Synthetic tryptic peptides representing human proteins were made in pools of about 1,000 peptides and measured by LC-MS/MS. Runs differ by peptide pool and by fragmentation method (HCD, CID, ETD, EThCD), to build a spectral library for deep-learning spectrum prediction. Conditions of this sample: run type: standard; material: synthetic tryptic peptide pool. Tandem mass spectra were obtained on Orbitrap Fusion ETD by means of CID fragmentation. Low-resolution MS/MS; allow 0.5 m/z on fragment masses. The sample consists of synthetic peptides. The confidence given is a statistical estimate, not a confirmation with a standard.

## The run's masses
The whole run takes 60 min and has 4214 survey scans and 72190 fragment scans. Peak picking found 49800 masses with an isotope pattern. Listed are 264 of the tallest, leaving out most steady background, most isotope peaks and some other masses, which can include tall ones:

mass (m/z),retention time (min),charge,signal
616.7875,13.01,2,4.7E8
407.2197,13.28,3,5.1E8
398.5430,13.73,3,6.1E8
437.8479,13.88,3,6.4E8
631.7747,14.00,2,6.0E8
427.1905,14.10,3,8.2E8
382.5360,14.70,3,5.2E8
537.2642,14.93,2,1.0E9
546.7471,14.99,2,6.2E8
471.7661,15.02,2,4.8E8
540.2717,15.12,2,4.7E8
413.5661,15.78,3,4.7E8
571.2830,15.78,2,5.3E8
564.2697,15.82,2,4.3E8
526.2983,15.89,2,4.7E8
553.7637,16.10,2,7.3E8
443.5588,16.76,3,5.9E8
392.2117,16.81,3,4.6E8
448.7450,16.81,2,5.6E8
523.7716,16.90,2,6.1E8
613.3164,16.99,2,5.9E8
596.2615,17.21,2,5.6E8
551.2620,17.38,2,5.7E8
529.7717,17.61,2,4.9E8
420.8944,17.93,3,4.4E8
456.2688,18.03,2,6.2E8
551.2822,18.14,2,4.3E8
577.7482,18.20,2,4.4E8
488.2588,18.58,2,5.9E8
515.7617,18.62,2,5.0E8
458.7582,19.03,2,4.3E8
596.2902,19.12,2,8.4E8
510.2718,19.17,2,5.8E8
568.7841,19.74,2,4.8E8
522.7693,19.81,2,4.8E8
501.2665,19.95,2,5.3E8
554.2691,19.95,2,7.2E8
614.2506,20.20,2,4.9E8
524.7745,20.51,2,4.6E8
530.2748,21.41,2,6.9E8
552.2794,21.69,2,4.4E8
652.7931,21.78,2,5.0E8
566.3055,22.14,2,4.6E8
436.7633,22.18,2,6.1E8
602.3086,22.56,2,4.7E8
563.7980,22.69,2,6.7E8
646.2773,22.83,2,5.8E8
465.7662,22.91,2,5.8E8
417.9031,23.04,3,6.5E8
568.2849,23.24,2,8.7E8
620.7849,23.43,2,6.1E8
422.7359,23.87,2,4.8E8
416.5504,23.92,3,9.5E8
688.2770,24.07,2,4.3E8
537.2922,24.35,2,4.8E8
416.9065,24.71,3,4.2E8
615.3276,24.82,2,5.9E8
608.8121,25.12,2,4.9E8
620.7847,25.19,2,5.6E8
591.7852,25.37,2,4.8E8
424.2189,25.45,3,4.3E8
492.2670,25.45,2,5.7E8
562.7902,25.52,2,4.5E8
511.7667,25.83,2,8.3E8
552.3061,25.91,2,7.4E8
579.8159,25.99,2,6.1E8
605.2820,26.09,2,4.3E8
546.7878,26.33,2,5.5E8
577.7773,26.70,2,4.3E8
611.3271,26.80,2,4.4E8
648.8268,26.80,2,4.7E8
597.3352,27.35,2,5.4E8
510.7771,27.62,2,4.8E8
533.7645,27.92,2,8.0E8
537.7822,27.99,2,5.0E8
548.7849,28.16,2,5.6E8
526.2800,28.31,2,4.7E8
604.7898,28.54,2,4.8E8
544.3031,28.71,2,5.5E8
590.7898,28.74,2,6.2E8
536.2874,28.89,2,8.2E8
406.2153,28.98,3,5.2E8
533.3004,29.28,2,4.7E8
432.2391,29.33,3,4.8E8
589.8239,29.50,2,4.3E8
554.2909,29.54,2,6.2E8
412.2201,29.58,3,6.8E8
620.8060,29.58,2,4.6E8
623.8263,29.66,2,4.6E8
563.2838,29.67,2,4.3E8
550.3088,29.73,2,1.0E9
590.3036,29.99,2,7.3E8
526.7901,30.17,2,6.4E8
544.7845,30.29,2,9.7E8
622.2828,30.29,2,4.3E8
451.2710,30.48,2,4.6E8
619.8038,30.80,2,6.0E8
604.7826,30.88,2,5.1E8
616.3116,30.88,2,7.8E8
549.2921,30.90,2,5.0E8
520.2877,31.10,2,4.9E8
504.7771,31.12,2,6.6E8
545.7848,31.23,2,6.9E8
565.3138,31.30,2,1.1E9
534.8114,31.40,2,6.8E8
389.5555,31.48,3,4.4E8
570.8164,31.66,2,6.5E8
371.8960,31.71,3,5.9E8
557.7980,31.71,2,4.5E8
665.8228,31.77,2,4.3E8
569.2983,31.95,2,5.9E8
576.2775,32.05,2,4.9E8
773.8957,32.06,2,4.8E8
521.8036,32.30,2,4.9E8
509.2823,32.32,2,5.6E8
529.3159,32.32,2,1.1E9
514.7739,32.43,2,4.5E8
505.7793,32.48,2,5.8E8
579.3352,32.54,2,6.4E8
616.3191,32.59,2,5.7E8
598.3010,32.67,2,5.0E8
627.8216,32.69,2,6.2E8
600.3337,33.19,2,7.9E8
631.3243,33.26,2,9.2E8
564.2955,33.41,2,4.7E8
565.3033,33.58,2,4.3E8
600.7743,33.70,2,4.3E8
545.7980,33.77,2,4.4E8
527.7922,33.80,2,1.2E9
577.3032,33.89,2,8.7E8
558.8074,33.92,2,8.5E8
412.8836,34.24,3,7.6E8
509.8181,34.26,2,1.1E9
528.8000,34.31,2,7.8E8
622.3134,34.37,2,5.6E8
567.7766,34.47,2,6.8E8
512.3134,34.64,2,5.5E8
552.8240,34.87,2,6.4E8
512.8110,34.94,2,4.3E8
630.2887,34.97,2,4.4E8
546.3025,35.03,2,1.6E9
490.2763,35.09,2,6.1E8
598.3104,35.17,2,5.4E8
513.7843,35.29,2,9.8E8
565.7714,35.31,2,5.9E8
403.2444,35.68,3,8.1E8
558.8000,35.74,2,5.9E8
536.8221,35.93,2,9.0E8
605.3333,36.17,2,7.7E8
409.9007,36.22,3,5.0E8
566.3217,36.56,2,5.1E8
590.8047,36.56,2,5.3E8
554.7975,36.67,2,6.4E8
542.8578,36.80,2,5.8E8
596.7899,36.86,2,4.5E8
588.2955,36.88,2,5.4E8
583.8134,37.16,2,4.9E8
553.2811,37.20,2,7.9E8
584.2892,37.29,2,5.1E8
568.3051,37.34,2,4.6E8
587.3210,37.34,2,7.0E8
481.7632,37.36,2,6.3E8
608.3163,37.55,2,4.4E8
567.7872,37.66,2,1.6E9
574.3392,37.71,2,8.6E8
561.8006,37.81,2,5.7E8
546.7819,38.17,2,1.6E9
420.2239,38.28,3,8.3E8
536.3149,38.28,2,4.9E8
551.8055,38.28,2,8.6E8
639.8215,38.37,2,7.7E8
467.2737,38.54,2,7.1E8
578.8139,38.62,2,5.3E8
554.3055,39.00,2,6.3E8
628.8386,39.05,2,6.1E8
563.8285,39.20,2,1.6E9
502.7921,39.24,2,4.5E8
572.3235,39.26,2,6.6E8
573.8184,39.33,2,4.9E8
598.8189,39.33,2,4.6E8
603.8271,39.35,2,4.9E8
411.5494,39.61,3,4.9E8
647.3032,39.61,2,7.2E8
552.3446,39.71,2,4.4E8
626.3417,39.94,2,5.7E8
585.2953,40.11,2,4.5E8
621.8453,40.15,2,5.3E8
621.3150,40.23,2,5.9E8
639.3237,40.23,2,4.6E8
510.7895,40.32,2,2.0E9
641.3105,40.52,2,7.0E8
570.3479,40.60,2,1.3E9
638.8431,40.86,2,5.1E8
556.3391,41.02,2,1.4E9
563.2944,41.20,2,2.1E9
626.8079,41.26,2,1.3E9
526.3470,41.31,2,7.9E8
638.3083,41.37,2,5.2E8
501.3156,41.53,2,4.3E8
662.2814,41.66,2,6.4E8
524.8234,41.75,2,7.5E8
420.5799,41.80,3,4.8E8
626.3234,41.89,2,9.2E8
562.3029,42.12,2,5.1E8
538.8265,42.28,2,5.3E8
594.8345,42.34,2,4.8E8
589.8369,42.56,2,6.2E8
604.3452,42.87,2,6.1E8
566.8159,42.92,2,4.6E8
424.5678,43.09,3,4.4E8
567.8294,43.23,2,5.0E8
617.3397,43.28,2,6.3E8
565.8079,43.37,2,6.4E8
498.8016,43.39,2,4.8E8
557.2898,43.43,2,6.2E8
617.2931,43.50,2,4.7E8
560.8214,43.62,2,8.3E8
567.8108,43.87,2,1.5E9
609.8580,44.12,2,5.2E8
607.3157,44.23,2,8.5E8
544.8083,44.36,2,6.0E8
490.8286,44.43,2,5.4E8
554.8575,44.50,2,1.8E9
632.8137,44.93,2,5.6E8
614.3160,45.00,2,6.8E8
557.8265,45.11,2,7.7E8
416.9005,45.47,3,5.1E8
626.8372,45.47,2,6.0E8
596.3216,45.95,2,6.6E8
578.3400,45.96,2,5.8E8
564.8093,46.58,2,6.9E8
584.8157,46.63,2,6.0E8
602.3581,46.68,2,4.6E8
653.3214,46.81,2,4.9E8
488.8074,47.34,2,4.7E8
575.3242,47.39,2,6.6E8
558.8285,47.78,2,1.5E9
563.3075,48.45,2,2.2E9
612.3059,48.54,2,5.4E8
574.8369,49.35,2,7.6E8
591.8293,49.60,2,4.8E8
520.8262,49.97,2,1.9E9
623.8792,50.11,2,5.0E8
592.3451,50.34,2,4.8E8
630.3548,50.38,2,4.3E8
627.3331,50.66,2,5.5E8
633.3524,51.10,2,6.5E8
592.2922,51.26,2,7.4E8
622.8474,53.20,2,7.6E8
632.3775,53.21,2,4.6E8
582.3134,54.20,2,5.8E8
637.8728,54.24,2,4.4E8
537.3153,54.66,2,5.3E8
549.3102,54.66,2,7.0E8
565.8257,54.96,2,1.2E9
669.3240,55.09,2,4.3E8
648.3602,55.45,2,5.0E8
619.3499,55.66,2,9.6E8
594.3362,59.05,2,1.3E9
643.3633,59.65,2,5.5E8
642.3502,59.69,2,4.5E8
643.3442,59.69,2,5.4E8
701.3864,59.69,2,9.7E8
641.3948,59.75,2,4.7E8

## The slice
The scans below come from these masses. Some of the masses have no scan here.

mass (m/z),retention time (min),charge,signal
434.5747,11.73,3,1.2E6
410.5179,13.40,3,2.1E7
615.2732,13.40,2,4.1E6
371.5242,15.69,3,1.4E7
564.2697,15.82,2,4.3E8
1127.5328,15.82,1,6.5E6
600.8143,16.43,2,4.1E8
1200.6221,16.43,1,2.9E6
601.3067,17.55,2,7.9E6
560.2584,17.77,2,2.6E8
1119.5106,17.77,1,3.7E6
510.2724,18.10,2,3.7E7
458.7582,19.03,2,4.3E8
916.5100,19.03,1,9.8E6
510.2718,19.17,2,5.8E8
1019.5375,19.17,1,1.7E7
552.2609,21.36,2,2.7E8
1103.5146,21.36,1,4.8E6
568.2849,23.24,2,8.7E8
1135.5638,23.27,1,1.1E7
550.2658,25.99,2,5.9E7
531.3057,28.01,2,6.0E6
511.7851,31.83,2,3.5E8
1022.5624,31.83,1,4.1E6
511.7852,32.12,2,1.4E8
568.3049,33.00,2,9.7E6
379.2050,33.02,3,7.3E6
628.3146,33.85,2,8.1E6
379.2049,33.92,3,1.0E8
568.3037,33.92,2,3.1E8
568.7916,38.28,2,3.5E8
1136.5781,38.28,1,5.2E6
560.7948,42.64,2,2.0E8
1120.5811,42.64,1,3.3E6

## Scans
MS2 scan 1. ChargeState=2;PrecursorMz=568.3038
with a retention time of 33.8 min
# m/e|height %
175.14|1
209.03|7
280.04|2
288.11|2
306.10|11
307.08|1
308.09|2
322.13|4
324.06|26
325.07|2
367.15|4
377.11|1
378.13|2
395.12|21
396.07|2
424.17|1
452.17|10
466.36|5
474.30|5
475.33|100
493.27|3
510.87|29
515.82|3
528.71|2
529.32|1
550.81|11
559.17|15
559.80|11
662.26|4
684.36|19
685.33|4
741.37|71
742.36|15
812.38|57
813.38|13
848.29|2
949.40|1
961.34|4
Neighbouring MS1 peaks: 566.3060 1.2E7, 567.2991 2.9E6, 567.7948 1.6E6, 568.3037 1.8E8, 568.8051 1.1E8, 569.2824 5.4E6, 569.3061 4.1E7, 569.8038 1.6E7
Assignment: DAHAGPIWLR (99%)
What each peak is: 175.14 (y1 +R), 288.11 (y2 +L), 474.30 (y3 +W), 684.36 (y5 +PI), 741.37 (y6 +G), 812.38 (y7 +A), 475.33 (y8^2 +H), 510.87 (y9^2 +A), 324.06 (b3 +DAH), 395.12 (b4 +A), 452.17 (b5 +G), 662.26 (b7 +PI), 848.29 (b8 +W), 961.34 (b9 +L), 306.10 (b3-18), 377.11 (b4-18), 378.13 (b4-17), 367.15 (a4), 559.17 (parent-18^2), 396.07 (b4 isotope), 685.33 (y5 isotope), 742.36 (y6 isotope), 813.38 (y7 isotope)

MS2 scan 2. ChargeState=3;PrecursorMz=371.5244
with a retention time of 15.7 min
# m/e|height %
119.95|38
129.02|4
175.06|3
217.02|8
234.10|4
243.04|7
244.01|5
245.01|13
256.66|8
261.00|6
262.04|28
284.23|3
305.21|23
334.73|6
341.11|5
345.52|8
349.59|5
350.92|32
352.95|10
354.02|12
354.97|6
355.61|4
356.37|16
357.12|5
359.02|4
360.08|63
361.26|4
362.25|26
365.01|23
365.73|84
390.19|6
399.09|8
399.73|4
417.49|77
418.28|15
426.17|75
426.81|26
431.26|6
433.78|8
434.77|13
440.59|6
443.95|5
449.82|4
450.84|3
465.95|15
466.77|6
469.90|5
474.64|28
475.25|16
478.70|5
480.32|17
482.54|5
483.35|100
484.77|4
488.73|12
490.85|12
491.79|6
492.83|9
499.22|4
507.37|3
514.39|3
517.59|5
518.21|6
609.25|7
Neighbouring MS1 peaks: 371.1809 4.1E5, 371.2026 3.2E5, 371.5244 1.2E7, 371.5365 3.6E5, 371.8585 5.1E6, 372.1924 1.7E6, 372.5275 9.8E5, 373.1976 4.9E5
Assignment: FNQNPHLSR (99%)
What each peak is: 175.06 (y1 +R), 305.21 (y5^2), 483.35 (y8^2 +NQN), 390.19 (b3 +FNQ), 234.10 (a2), 245.01 (b2-17 or y2-17), 262.04 (b2 or y2), 362.25 (y6^2 or a3), 417.49 (b7-18^2 or y7-18^2), 426.17 (b7^2 or y7^2), 365.73 (parent-18^3), 119.95 (imm(F))

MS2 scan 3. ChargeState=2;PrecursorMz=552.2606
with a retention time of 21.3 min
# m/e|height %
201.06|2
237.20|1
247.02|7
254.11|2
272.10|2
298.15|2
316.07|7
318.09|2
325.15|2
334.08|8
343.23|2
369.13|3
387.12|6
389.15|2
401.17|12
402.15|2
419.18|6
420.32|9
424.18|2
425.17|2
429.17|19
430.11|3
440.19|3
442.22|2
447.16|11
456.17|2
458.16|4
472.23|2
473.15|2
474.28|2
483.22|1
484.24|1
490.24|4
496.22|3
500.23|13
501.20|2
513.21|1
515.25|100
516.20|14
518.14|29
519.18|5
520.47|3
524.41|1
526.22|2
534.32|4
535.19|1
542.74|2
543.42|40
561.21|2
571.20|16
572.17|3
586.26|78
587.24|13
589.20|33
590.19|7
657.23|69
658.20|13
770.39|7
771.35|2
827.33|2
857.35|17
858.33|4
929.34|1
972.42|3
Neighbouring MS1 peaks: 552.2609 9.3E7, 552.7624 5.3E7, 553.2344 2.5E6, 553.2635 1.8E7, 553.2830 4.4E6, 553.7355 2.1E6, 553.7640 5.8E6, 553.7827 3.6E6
Assignment: MDSLAAPQDR (99%)
What each peak is: 515.25 (y4), 586.26 (y5 +A), 657.23 (y6 +A), 770.39 (y7 +L), 857.35 (y8 +S), 972.42 (y9 +D), 247.02 (b2 +MD), 334.08 (b3 +S), 447.16 (b4 +L), 518.14 (b5 +A), 589.20 (b6 +A), 929.34 (b9 +PQD), 272.10 (y2-18), 401.17 (y3-17), 420.32 (y8-18^2), 316.07 (b3-18), 429.17 (b4-18), 500.23 (b5-18), 571.20 (b6-18), 419.18 (a4), 490.24 (a5), 543.42 (parent-18^2), 402.15 (y3-17 isotope), 501.20 (b5-18 isotope), 516.20 (y4 isotope), 519.18 (b5 isotope), 572.17 (b6-18 isotope), 587.24 (y5 isotope), 590.19 (b6 isotope), 658.20 (y6 isotope), 771.35 (y7 isotope), 858.33 (y8 isotope)

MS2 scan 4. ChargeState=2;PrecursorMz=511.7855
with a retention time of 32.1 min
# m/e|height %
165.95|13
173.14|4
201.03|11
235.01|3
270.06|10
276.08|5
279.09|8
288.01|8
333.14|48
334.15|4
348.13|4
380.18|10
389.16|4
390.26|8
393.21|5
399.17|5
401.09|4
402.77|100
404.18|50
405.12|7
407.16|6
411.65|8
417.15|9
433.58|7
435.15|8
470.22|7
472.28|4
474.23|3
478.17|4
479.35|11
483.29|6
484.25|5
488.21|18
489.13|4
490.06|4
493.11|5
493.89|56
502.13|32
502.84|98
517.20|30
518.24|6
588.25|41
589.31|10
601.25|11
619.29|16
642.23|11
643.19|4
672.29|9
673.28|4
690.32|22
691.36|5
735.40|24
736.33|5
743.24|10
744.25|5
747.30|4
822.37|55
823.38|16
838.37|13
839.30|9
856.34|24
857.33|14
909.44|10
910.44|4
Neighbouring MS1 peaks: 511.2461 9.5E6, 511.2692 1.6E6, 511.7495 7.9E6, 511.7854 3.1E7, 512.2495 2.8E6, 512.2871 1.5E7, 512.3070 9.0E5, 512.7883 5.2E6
Assignment: LSSFALAGTR (99%)
What each peak is: 276.08 (y2 +TR), 333.14 (y3 +G), 404.18 (y4 +A), 517.20 (y5 +L), 588.25 (y6 +A), 735.40 (y7 +F), 822.37 (y8 +S), 411.65 (y8^2), 909.44 (y9 +S), 201.03 (b2 +LS), 288.01 (b3 +S), 435.15 (b4 +F), 619.29 (b6 +AL), 690.32 (b7 +A), 747.30 (b8 +G), 402.77 (y8-18^2), 270.06 (b3-18), 417.15 (b4-18), 488.21 (b5-18), 601.25 (b6-18), 672.29 (b7-18), 173.14 (a2), 407.16 (a4), 478.17 (a5), 502.84 (parent-18^2), 405.12 (y4 isotope), 489.13 (b5-18 isotope), 518.24 (y5 isotope), 589.31 (y6 isotope), 673.28 (b7-18 isotope), 691.36 (b7 isotope), 736.33 (y7 isotope), 823.38 (y8 isotope), 910.44 (y9 isotope)

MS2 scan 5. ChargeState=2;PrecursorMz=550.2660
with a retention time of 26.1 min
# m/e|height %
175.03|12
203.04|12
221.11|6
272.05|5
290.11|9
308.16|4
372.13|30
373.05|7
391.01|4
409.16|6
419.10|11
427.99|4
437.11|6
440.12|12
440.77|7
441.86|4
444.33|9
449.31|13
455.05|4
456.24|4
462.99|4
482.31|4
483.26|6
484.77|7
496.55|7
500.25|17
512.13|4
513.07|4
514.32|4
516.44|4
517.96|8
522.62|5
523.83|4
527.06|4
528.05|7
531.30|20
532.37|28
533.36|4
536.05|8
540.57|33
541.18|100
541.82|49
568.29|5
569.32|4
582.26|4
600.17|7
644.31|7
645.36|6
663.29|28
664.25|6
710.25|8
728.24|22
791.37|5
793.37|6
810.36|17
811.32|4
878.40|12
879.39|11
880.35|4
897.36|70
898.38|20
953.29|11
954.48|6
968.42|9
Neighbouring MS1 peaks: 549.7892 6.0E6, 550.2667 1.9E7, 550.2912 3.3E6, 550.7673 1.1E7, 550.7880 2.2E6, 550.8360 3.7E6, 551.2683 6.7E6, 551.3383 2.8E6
Assignment: MASFYQPQK (99%)
What each peak is: 372.13 (y3 +PQK), 500.25 (y4 +Q), 663.29 (y5 +Y), 810.36 (y6 +F), 897.36 (y7 +S), 449.31 (y7^2), 968.42 (y8 +A), 484.77 (y8^2), 203.04 (b2 +MA), 290.11 (b3 +S), 437.11 (b4 +F), 600.17 (b5 +Y), 728.24 (b6 +Q), 953.29 (b8 +PQ), 483.26 (y4-17), 793.37 (y6-17), 440.12 (y7-18^2), 272.05 (b3-18), 419.10 (b4-18), 582.26 (b5-18), 710.25 (b6-18), 175.03 (a2), 409.16 (a4), 541.18 (parent-18^2), 373.05 (y3 isotope), 664.25 (y5 isotope), 811.32 (y6 isotope), 898.38 (y7 isotope), 954.48 (b8 isotope)

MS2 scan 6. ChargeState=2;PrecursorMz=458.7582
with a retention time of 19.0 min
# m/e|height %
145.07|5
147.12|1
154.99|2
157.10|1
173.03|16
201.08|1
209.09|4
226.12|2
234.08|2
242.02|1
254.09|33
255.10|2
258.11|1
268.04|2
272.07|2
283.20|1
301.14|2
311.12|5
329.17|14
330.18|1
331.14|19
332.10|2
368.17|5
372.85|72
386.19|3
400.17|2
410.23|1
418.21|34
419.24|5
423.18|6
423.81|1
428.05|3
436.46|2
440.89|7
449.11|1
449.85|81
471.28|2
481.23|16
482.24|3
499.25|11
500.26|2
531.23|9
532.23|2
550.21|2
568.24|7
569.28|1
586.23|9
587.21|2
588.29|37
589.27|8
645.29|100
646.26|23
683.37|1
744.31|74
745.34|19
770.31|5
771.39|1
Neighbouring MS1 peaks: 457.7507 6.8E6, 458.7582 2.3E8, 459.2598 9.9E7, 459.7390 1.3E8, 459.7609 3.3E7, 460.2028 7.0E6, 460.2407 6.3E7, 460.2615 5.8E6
Assignment: ATVGGLSPSK (99%)
What each peak is: 234.08 (y2 +SK), 331.14 (y3 +P), 418.21 (y4 +S), 531.23 (y5 +L), 588.29 (y6 +G), 645.29 (y7 +G), 744.31 (y8 +V), 372.85 (y8^2), 423.18 (y9^2 +T), 173.03 (b2 +AT), 272.07 (b3 +V), 329.17 (b4 +G), 386.19 (b5 +G), 499.25 (b6 +L), 586.23 (b7 +S), 770.31 (b9 +PS), 254.09 (b3-18), 311.12 (b4-18), 368.17 (b5-18), 481.23 (b6-18), 568.24 (b7-18), 145.07 (a2), 449.85 (parent-18^2), 419.24 (y4 isotope), 500.26 (b6 isotope), 532.23 (y5 isotope), 569.28 (b7-18 isotope), 587.21 (b7 isotope), 589.27 (y6 isotope), 646.26 (y7 isotope), 745.34 (y8 isotope), 771.39 (b9 isotope)

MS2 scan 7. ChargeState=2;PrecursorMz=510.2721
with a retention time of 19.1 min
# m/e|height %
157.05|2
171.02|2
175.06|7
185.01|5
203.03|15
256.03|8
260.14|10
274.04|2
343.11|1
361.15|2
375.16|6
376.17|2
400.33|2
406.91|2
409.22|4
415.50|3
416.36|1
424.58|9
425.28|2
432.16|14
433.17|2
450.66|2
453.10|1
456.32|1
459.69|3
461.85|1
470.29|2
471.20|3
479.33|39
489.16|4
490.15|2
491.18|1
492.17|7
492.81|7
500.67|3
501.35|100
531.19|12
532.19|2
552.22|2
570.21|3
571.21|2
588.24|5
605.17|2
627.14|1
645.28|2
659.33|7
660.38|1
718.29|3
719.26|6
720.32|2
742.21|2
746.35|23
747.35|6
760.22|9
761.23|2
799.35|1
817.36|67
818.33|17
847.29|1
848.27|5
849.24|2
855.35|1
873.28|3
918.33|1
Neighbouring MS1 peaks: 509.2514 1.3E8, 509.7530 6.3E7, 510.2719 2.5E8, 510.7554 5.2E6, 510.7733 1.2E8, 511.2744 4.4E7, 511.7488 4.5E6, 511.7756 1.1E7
Assignment: TTASQVGDLK (99%)
What each peak is: 260.14 (y2 +LK), 375.16 (y3 +D), 432.16 (y4 +G), 531.19 (y5 +V), 659.33 (y6 +Q), 746.35 (y7 +S), 817.36 (y8 +A), 409.22 (y8^2), 459.69 (y9^2 +T), 203.03 (b2 +TT), 361.15 (b4 +AS), 489.16 (b5 +Q), 588.24 (b6 +V), 645.28 (b7 +G), 760.22 (b8 +D), 873.28 (b9 +L), 185.01 (b2-18), 256.03 (b3-18), 471.20 (b5-18), 570.21 (b6-18), 742.21 (b8-18), 175.06 (a2), 501.35 (parent-18^2), 376.17 (y3 isotope), 433.17 (y4 isotope), 532.19 (y5 isotope), 660.38 (y6 isotope), 747.35 (y7 isotope), 761.23 (b8 isotope), 818.33 (y8 isotope)

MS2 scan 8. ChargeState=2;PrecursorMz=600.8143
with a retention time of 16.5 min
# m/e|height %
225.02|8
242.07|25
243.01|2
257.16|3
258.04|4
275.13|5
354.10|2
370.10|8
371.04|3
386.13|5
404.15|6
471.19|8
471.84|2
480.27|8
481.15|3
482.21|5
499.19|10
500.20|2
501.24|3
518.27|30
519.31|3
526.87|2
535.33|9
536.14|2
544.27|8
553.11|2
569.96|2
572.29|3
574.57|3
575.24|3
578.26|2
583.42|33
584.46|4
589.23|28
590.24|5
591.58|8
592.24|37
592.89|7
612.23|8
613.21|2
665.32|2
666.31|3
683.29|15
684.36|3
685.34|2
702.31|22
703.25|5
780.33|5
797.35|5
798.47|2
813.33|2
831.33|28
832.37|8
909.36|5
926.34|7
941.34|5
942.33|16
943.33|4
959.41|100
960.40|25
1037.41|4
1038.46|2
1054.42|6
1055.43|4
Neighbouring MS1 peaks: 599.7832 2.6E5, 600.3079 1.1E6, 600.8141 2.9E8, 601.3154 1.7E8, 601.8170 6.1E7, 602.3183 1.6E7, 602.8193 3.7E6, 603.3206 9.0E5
Assignment: LQQELANEQK (99%)
What each peak is: 275.13 (y2 +QK), 404.15 (y3 +E), 518.27 (y4 +N), 589.23 (y5 +A), 702.31 (y6 +L), 831.33 (y7 +E), 959.41 (y8 +Q), 480.27 (y8^2), 544.27 (y9^2 +Q), 242.07 (b2 +LQ), 370.10 (b3 +Q), 499.19 (b4 +E), 612.23 (b5 +L), 683.29 (b6 +A), 797.35 (b7 +N), 926.34 (b8 +E), 1054.42 (b9 +Q), 257.16 (y2-18), 258.04 (y2-17), 386.13 (y3-18), 501.24 (y4-17), 572.29 (y5-17), 813.33 (y7-18), 941.34 (y8-18), 942.33 (y8-17), 535.33 (y9-18^2), 225.02 (b2-17), 482.21 (b4-17), 665.32 (b6-18), 666.31 (b6-17), 780.33 (b7-17), 909.36 (b8-17), 1037.41 (b9-17), 471.19 (a4), 371.04 (b3 isotope), 519.31 (y4 isotope), 590.24 (y5 isotope), 613.21 (b5 isotope), 703.25 (y6 isotope), 798.47 (b7 isotope), 832.37 (y7 isotope), 943.33 (y8-17 isotope), 960.40 (y8 isotope), 1038.46 (b9-17 isotope), 1055.43 (b9 isotope)

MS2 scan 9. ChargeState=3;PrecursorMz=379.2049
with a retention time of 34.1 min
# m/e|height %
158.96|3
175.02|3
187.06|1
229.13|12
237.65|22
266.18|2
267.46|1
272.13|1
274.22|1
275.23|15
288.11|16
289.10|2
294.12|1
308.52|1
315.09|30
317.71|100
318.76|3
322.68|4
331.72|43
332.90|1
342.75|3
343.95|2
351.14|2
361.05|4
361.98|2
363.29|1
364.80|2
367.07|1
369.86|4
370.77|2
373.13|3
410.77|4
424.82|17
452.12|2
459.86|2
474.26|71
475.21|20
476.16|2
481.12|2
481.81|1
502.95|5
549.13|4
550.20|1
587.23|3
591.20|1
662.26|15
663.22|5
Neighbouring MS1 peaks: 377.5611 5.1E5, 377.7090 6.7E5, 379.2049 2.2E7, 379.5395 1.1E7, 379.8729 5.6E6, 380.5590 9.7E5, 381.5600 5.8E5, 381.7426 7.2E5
Same neutral mass as scan 1, at another charge and at about the same time. Recurring here: that scan's b5, b7, y1, y2 and y3.
Assignment: DAHAGPIWLR (99%)
What each peak is: 175.02 (y1 +R), 288.11 (y2 +L), 474.26 (y3 +W), 237.65 (y3^2), 587.23 (y4 +I), 342.75 (y5^2 +P), 452.12 (b5), 549.13 (b6 +P), 275.23 (b6^2), 662.26 (b7 +I), 331.72 (b7^2), 424.82 (b8^2 +W), 322.68 (b7-18^2), 550.20 (b6 isotope), 663.22 (b7 isotope)

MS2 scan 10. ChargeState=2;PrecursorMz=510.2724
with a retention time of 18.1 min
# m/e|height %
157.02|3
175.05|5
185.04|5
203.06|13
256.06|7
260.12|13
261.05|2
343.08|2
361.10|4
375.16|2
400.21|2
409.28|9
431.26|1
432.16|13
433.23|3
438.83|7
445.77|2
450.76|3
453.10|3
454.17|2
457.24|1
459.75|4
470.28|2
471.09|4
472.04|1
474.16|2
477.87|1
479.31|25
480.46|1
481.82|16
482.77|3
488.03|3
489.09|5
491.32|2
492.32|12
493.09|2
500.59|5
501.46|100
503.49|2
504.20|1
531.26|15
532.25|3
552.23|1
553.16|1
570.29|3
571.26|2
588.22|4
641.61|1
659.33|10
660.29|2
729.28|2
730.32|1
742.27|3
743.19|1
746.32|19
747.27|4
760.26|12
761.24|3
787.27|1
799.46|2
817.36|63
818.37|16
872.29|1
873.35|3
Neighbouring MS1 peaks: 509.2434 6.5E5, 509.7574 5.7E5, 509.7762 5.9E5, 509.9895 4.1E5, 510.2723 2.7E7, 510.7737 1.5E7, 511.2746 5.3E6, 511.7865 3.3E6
Same precursor as scan 7. Recurring here: scan 7's y3, y4, y5, y6, y7, y8, y8^2 and y9^2.
Assignment: TTASQVGDLK (99%)
What each peak is: 260.12 (y2 +LK), 375.16 (y3 +D), 432.16 (y4 +G), 531.26 (y5 +V), 659.33 (y6 +Q), 746.32 (y7 +S), 817.36 (y8 +A), 409.28 (y8^2), 459.75 (y9^2 +T), 203.06 (b2 +TT), 361.10 (b4 +AS), 489.09 (b5 +Q), 588.22 (b6 +V), 760.26 (b8 +GD), 873.35 (b9 +L), 185.04 (b2-18), 256.06 (b3-18), 343.08 (b4-18), 471.09 (b5-18), 570.29 (b6-18), 742.27 (b8-18), 175.05 (a2), 501.46 (parent-18^2), 433.23 (y4 isotope), 532.25 (y5 isotope), 660.29 (y6 isotope), 747.27 (y7 isotope), 761.24 (b8 isotope), 818.37 (y8 isotope)

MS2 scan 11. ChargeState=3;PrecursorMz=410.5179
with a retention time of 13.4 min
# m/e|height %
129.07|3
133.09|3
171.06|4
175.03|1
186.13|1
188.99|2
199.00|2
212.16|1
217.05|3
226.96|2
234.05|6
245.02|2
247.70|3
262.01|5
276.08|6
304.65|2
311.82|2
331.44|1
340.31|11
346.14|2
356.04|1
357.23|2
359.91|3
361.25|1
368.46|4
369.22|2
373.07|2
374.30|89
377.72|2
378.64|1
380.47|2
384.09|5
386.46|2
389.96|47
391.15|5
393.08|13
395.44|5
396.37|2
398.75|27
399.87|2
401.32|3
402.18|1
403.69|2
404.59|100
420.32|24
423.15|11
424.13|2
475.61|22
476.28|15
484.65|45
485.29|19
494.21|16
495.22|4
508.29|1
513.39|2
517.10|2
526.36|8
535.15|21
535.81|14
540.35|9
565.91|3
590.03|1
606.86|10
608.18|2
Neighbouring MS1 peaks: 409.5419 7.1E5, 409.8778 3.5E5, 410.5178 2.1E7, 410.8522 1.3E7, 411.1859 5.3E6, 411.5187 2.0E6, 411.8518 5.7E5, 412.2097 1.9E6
Assignment: C(cam)TEC(cam)GKAFTR (99%)
What each peak is: 276.08 (y2 +TR), 423.15 (y3 +F), 494.21 (y4 +A), 311.82 (y5^2 +K), 340.31 (y6^2 +G), 420.32 (y7^2 +C(cam)), 484.65 (y8^2 +E), 535.15 (y9^2 +T), 262.01 (b2 +C(cam)T), 526.36 (y9-18^2), 373.07 (b3-18), 234.05 (a2), 424.13 (y3 isotope), 495.22 (y4 isotope)

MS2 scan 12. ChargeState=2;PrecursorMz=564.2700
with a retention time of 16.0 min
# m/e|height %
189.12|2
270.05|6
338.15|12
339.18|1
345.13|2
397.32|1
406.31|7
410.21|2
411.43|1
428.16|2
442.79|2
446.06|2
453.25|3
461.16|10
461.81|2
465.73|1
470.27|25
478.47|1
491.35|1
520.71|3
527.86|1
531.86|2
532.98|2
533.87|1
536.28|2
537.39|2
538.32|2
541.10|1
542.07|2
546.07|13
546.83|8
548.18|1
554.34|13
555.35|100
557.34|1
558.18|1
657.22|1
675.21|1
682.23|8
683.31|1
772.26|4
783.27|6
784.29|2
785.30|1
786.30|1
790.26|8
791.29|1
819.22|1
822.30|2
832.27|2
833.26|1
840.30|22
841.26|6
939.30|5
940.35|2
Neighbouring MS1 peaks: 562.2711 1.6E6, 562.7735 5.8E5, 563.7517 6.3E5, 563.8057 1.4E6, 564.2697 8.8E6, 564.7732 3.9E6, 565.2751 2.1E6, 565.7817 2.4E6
Assignment: STVGTQTDYR (99%)
What each peak is: 338.15 (y2 +YR), 453.25 (y3 +D), 554.34 (y4 +T), 682.23 (y5 +Q), 783.27 (y6 +T), 840.30 (y7 +G), 939.30 (y8 +V), 470.27 (y8^2), 520.71 (y9^2 +T), 790.26 (b8), 822.30 (y7-18), 461.16 (y8-18^2), 270.05 (b3-18), 428.16 (b5-18), 772.26 (b8-18), 555.35 (parent-18^2), 683.31 (y5 isotope), 784.29 (y6 isotope), 791.29 (b8 isotope), 841.26 (y7 isotope), 940.35 (y8 isotope)

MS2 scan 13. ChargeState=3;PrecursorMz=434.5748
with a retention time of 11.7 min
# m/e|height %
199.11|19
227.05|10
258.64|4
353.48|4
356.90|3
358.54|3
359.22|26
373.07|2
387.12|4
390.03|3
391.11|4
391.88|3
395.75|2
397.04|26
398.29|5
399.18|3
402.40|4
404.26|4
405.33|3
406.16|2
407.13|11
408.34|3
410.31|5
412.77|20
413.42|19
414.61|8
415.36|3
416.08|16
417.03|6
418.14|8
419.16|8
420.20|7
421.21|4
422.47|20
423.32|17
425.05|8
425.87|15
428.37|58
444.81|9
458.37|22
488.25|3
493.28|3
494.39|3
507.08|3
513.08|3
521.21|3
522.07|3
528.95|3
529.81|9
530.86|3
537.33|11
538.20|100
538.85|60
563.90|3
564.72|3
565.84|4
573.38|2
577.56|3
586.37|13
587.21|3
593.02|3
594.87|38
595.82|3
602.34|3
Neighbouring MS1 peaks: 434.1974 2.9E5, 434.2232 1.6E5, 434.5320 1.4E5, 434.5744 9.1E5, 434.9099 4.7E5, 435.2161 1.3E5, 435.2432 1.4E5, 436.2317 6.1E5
Assignment: unidentified

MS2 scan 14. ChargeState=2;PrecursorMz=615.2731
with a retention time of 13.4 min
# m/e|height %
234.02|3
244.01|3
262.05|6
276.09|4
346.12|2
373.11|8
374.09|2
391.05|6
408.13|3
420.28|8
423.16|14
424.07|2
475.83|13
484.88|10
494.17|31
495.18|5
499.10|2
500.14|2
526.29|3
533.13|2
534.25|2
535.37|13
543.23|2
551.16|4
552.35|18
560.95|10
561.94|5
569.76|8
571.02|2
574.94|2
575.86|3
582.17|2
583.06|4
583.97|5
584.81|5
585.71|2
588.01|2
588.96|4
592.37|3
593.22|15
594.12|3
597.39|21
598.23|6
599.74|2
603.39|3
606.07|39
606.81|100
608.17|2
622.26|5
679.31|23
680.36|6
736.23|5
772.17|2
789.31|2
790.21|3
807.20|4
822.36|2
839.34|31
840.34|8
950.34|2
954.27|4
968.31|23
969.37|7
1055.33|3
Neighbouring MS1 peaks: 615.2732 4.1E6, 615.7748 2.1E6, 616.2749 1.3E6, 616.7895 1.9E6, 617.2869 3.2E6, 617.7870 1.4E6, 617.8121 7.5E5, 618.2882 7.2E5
Same neutral mass as scan 11, in a different charge state and at about the same time. The peaks in common include that scan's b2, y2, y3, y4, y7^2, y8^2 and y9^2.
Assignment: C(cam)TEC(cam)GKAFTR (99%)
What each peak is: 276.09 (y2 +TR), 423.16 (y3 +F), 494.17 (y4 +A), 622.26 (y5 +K), 679.31 (y6 +G), 839.34 (y7 +C(cam)), 420.28 (y7^2), 968.31 (y8 +E), 484.88 (y8^2), 535.37 (y9^2 +T), 262.05 (b2 +C(cam)T), 391.05 (b3 +E), 551.16 (b4 +C(cam)), 608.17 (b5 +G), 736.23 (b6 +K), 807.20 (b7 +A), 954.27 (b8 +F), 1055.33 (b9 +T), 822.36 (y7-17), 950.34 (y8-18), 475.83 (y8-18^2), 244.01 (b2-18), 373.11 (b3-18), 533.13 (b4-18), 789.31 (b7-18), 790.21 (b7-17), 234.02 (a2), 606.07 (parent-18^2), 374.09 (b3-18 isotope), 424.07 (y3 isotope), 495.18 (y4 isotope), 680.36 (y6 isotope), 840.34 (y7 isotope), 969.37 (y8 isotope)

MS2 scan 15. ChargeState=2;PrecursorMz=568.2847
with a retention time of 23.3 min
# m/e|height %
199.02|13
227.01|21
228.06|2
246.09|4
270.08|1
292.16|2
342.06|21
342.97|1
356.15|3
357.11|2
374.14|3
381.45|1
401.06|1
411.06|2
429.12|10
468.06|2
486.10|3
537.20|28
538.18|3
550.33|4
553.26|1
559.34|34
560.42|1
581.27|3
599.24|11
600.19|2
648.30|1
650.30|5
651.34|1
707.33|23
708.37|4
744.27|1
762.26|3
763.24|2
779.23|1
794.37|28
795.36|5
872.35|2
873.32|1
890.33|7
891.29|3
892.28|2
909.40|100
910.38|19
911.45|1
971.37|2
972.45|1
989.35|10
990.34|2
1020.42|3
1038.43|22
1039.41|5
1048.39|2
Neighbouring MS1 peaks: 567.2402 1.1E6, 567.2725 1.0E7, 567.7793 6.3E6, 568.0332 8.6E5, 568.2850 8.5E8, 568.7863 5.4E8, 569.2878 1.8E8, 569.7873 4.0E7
Assignment: PEDSGIYQVK (99%)
What each peak is: 246.09 (y2 +VK), 374.14 (y3 +Q), 537.20 (y4 +Y), 650.30 (y5 +I), 707.33 (y6 +G), 794.37 (y7 +S), 909.40 (y8 +D), 1038.43 (y9 +E), 227.01 (b2 +PE), 342.06 (b3 +D), 429.12 (b4 +S), 486.10 (b5 +G), 599.24 (b6 +I), 762.26 (b7 +Y), 890.33 (b8 +Q), 989.35 (b9 +V), 356.15 (y3-18), 1020.42 (y9-18), 581.27 (b6-18), 971.37 (b9-18), 199.02 (a2), 559.34 (parent-18^2), 538.18 (y4 isotope), 600.19 (b6 isotope), 651.34 (y5 isotope), 708.37 (y6 isotope), 763.24 (b7 isotope), 795.36 (y7 isotope), 910.38 (y8 isotope), 972.45 (b9-18 isotope), 990.34 (b9 isotope), 1039.41 (y9 isotope)

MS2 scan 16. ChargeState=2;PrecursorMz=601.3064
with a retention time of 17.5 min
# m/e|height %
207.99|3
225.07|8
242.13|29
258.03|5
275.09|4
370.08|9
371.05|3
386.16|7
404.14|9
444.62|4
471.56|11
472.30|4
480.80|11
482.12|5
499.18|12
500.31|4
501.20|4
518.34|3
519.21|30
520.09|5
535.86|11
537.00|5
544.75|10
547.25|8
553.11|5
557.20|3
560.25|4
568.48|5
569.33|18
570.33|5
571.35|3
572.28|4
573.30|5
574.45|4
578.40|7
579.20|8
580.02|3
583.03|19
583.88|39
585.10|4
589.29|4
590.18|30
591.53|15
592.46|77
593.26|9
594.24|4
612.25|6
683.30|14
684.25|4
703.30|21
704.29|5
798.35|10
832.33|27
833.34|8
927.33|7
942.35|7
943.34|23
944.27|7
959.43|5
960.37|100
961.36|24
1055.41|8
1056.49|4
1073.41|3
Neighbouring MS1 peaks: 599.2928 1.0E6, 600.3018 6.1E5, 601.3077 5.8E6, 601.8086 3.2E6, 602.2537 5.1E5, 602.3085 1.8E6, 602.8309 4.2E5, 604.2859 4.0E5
Relative to scan 8, the neutral mass is about 0.98 Da heavier. Shared peaks include scan 8's b2, b3, b4, b5, b6, y2, y3 and y9^2.
Assignment: LQQELAN(deam)EQK (99%)
What each peak is: 275.09 (y2 +QK), 404.14 (y3 +E), 519.21 (y4 +N(deam)), 590.18 (y5 +A), 703.30 (y6 +L), 832.33 (y7 +E), 960.37 (y8 +Q), 480.80 (y8^2), 544.75 (y9^2 +Q), 242.13 (b2 +LQ), 370.08 (b3 +Q), 499.18 (b4 +E), 612.25 (b5 +L), 683.30 (b6 +A), 798.35 (b7 +N(deam)), 927.33 (b8 +E), 1055.41 (b9 +Q), 258.03 (y2-17), 386.16 (y3-18), 572.28 (y5-18), 942.35 (y8-18), 943.34 (y8-17), 535.86 (y9-18^2), 225.07 (b2-17), 482.12 (b4-17), 592.46 (parent-18^2), 500.31 (b4 isotope), 520.09 (y4 isotope), 684.25 (b6 isotope), 704.29 (y6 isotope), 833.34 (y7 isotope), 944.27 (y8-17 isotope), 961.36 (y8 isotope), 1056.49 (b9 isotope)

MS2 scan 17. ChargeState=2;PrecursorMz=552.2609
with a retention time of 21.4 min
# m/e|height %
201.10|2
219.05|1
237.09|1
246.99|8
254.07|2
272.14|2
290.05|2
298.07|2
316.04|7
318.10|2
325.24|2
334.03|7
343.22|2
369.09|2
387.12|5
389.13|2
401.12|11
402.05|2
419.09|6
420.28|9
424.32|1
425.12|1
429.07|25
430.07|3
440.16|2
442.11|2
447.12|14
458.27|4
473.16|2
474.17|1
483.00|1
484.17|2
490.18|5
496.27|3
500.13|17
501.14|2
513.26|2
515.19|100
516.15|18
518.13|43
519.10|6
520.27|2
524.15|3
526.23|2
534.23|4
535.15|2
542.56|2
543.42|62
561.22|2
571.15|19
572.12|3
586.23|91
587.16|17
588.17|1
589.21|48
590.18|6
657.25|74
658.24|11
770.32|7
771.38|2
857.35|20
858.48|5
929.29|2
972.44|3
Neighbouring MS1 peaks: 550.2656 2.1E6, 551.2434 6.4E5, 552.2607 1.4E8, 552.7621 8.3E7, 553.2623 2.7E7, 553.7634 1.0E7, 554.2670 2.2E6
Same precursor as scan 3 and at about the same time. The peaks in common include scan 3's b6, b9, y4, y5, y6, y7, y8 and y9.
Assignment: MDSLAAPQDR (99%)
What each peak is: 290.05 (y2 +DR), 515.19 (y4 +PQ), 586.23 (y5 +A), 657.25 (y6 +A), 770.32 (y7 +L), 857.35 (y8 +S), 972.44 (y9 +D), 246.99 (b2 +MD), 334.03 (b3 +S), 447.12 (b4 +L), 518.13 (b5 +A), 589.21 (b6 +A), 929.29 (b9 +PQD), 272.14 (y2-18), 401.12 (y3-17), 420.28 (y8-18^2), 316.04 (b3-18), 429.07 (b4-18), 500.13 (b5-18), 571.15 (b6-18), 419.09 (a4), 490.18 (a5), 561.22 (a6), 543.42 (parent-18^2), 402.05 (y3-17 isotope), 501.14 (b5-18 isotope), 516.15 (y4 isotope), 519.10 (b5 isotope), 572.12 (b6-18 isotope), 587.16 (y5 isotope), 590.18 (b6 isotope), 658.24 (y6 isotope), 771.38 (y7 isotope), 858.48 (y8 isotope)

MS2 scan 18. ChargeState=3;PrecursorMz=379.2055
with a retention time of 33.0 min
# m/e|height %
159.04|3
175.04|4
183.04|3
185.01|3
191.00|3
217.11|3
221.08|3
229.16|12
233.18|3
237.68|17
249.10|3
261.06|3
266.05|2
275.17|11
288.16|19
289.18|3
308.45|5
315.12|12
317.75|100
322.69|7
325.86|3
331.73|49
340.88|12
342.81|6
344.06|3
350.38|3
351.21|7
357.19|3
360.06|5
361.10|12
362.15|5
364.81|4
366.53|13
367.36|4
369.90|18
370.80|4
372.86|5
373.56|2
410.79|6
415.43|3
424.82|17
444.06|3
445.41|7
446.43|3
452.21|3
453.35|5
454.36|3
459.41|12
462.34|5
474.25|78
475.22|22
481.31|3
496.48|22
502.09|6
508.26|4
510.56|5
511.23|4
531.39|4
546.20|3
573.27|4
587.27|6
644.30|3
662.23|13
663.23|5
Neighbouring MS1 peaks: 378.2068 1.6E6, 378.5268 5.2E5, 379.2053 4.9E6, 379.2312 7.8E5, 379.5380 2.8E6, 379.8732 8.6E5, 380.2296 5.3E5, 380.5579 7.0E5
The same neutral mass as scan 1, at another charge. Recurring here: that scan's b5, b7, y1, y2 and y3.
Assignment: DAHAGPIWLR (99%)
What each peak is: 175.04 (y1 +R), 288.16 (y2 +L), 474.25 (y3 +W), 237.68 (y3^2), 587.27 (y4 +I), 340.88 (y9^3), 452.21 (b5), 275.17 (b6^2 +P), 662.23 (b7 +I), 331.73 (b7^2), 424.82 (b8^2 +W), 663.23 (b7 isotope)

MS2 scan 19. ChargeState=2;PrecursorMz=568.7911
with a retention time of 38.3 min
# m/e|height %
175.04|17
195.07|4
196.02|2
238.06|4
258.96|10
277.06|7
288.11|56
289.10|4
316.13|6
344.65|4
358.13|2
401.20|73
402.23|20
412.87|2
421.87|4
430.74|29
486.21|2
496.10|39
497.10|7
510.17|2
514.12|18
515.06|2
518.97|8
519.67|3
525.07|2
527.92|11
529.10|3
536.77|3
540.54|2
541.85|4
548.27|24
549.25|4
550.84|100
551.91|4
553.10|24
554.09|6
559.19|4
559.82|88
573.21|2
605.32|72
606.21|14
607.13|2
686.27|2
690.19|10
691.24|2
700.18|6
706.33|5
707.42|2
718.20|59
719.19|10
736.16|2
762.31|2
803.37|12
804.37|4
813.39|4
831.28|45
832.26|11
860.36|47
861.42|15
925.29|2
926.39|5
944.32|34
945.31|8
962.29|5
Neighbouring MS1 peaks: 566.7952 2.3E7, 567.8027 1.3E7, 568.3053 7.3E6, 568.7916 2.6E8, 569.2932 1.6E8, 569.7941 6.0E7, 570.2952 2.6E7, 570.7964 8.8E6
Assignment: EM(ox)GPTGFLLR (99%)
What each peak is: 175.04 (y1 +R), 288.11 (y2 +L), 401.20 (y3 +L), 548.27 (y4 +F), 605.32 (y5 +G), 706.33 (y6 +T), 803.37 (y7 +P), 860.36 (y8 +G), 430.74 (y8^2), 277.06 (b2 +EM(ox)), 736.16 (b7), 962.29 (b9 +LL), 258.96 (b2-18), 316.13 (b3-18), 514.12 (b5-18), 718.20 (b7-18), 831.28 (b8-18), 944.32 (b9-18), 559.82 (parent-18^2), 402.23 (y3 isotope), 549.25 (y4 isotope), 606.21 (y5 isotope), 707.42 (y6 isotope), 719.19 (b7-18 isotope), 804.37 (y7 isotope), 832.26 (b8-18 isotope), 861.42 (y8 isotope), 945.31 (b9-18 isotope)

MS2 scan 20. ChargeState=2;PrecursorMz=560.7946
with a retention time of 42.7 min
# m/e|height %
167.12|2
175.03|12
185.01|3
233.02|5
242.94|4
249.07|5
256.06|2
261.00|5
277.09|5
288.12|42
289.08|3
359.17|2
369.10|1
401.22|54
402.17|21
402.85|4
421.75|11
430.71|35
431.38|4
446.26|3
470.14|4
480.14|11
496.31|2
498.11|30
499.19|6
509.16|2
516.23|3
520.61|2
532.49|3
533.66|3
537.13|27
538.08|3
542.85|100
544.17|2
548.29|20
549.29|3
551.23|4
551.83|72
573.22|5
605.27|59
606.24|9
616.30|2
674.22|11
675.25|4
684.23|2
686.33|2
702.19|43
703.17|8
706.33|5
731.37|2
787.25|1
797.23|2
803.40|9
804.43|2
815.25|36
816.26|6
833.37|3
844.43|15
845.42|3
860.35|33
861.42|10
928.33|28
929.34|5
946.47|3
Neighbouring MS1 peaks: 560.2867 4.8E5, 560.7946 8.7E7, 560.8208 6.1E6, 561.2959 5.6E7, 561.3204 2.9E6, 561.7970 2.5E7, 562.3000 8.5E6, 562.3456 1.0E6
Against scan 19, this peptide measures about 15.99 Da lighter. The peaks in common include scan 19's y2, y3, y4, y5, y6, y7, y8 and y8^2. Shifted by that mass: that scan's b2 to 261.00, b9 to 946.47.
Assignment: EMGPTGFLLR (99%)
What each peak is: 175.03 (y1 +R), 288.12 (y2 +L), 401.22 (y3 +L), 548.29 (y4 +F), 605.27 (y5 +G), 706.33 (y6 +T), 803.40 (y7 +P), 860.35 (y8 +G), 430.71 (y8^2), 496.31 (y9^2 +M), 261.00 (b2 +EM), 516.23 (b5 +GPT), 573.22 (b6 +G), 833.37 (b8 +FL), 946.47 (b9 +L), 421.75 (y8-18^2), 242.94 (b2-18), 498.11 (b5-18), 702.19 (b7-18), 815.25 (b8-18), 928.33 (b9-18), 233.02 (a2), 551.83 (parent-18^2), 499.19 (b5-18 isotope), 549.29 (y4 isotope), 606.24 (y5 isotope), 703.17 (b7-18 isotope), 804.43 (y7 isotope), 816.26 (b8-18 isotope), 861.42 (y8 isotope), 929.34 (b9-18 isotope)

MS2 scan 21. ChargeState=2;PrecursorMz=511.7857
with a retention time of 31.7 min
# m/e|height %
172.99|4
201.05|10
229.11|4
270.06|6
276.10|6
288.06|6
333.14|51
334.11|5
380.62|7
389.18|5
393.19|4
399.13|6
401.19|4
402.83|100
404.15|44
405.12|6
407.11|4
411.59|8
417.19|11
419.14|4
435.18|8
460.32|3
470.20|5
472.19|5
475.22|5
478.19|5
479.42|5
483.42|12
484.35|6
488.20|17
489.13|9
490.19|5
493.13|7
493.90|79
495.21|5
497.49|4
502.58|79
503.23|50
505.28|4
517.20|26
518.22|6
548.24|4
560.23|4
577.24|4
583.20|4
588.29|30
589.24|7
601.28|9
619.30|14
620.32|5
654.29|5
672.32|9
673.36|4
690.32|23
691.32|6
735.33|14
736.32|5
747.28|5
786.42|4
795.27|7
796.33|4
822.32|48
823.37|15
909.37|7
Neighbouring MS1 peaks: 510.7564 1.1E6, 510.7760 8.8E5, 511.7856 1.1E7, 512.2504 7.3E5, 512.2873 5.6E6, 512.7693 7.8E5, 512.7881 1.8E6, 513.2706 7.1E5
The same precursor as scan 4 and at about the same time. Recurring here: scan 4's y2, y3, y4, y5, y6, y7, y8 and y9.
Assignment: LSSFALAGTR (99%)
What each peak is: 276.10 (y2 +TR), 333.14 (y3 +G), 404.15 (y4 +A), 517.20 (y5 +L), 588.29 (y6 +A), 735.33 (y7 +F), 822.32 (y8 +S), 909.37 (y9 +S), 201.05 (b2 +LS), 288.06 (b3 +S), 435.18 (b4 +F), 619.30 (b6 +AL), 690.32 (b7 +A), 747.28 (b8 +G), 402.83 (y8-18^2), 270.06 (b3-18), 417.19 (b4-18), 488.20 (b5-18), 601.28 (b6-18), 672.32 (b7-18), 172.99 (a2), 407.11 (a4), 478.19 (a5), 502.58 (parent-18^2), 405.12 (y4 isotope), 518.22 (y5 isotope), 589.24 (y6 isotope), 620.32 (b6 isotope), 673.36 (b7-18 isotope), 691.32 (b7 isotope), 736.32 (y7 isotope), 823.37 (y8 isotope)

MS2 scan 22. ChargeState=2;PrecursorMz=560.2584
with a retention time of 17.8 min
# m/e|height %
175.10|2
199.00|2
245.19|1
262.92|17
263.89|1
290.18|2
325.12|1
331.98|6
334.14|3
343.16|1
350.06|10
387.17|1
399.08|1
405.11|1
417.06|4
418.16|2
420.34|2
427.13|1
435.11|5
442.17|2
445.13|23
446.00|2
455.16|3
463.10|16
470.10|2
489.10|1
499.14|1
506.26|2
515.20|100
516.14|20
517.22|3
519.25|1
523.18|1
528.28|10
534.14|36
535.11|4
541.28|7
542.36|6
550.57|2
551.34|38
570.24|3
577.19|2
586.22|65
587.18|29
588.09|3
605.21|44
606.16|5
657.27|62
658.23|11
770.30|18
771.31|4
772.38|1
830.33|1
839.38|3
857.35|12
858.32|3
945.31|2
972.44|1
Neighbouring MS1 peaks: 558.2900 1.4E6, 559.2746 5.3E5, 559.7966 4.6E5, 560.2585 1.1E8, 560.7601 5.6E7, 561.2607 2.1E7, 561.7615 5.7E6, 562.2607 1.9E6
Against scan 17, this peptide measures about 16.00 Da heavier. Recurring here: that scan's y2, y4, y5, y6, y7 and y8. Shifted by that mass: that scan's b2 to 262.92, b3 to 350.06, b4 to 463.10, b5 to 534.14, b6 to 605.21.
Assignment: M(ox)DSLAAPQDR (99%)
What each peak is: 175.10 (y1 +R), 290.18 (y2 +D), 515.20 (y4 +PQ), 586.22 (y5 +A), 657.27 (y6 +A), 770.30 (y7 +L), 857.35 (y8 +S), 262.92 (b2 +M(ox)D), 350.06 (b3 +S), 463.10 (b4 +L), 534.14 (b5 +A), 605.21 (b6 +A), 830.33 (b8 +PQ), 945.31 (b9 +D), 839.38 (y8-18), 331.98 (b3-18), 445.13 (b4-18), 435.11 (a4), 577.19 (a6), 551.34 (parent-18^2), 446.00 (b4-18 isotope), 535.11 (b5 isotope), 606.16 (b6 isotope), 658.23 (y6 isotope), 771.31 (y7 isotope), 858.32 (y8 isotope)

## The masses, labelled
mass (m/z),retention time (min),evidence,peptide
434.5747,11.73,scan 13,not assigned
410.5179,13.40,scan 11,C(cam)TEC(cam)GKAFTR
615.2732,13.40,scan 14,C(cam)TEC(cam)GKAFTR
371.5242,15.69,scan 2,FNQNPHLSR
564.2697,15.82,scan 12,STVGTQTDYR
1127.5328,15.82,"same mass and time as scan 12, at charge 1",STVGTQTDYR
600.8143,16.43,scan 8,LQQELANEQK
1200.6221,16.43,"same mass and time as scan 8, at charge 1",LQQELANEQK
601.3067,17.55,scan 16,LQQELAN(deam)EQK
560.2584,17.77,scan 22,M(ox)DSLAAPQDR
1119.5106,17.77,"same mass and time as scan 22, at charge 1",M(ox)DSLAAPQDR
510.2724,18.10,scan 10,TTASQVGDLK
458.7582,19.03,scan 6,ATVGGLSPSK
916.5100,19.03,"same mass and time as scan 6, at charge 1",ATVGGLSPSK
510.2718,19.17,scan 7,TTASQVGDLK
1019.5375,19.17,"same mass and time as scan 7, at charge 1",TTASQVGDLK
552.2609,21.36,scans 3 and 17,MDSLAAPQDR
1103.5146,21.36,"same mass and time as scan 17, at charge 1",MDSLAAPQDR
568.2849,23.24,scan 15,PEDSGIYQVK
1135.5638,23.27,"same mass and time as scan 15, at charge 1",PEDSGIYQVK
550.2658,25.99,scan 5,MASFYQPQK
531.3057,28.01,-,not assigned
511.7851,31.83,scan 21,LSSFALAGTR
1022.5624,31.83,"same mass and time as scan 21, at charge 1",LSSFALAGTR
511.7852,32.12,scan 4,LSSFALAGTR
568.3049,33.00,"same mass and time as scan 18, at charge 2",DAHAGPIWLR
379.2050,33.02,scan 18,DAHAGPIWLR
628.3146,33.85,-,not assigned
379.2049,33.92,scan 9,DAHAGPIWLR
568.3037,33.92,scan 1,DAHAGPIWLR
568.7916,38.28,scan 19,EM(ox)GPTGFLLR
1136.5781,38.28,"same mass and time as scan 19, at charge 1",EM(ox)GPTGFLLR
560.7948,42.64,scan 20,EMGPTGFLLR
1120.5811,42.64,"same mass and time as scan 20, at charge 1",EMGPTGFLLR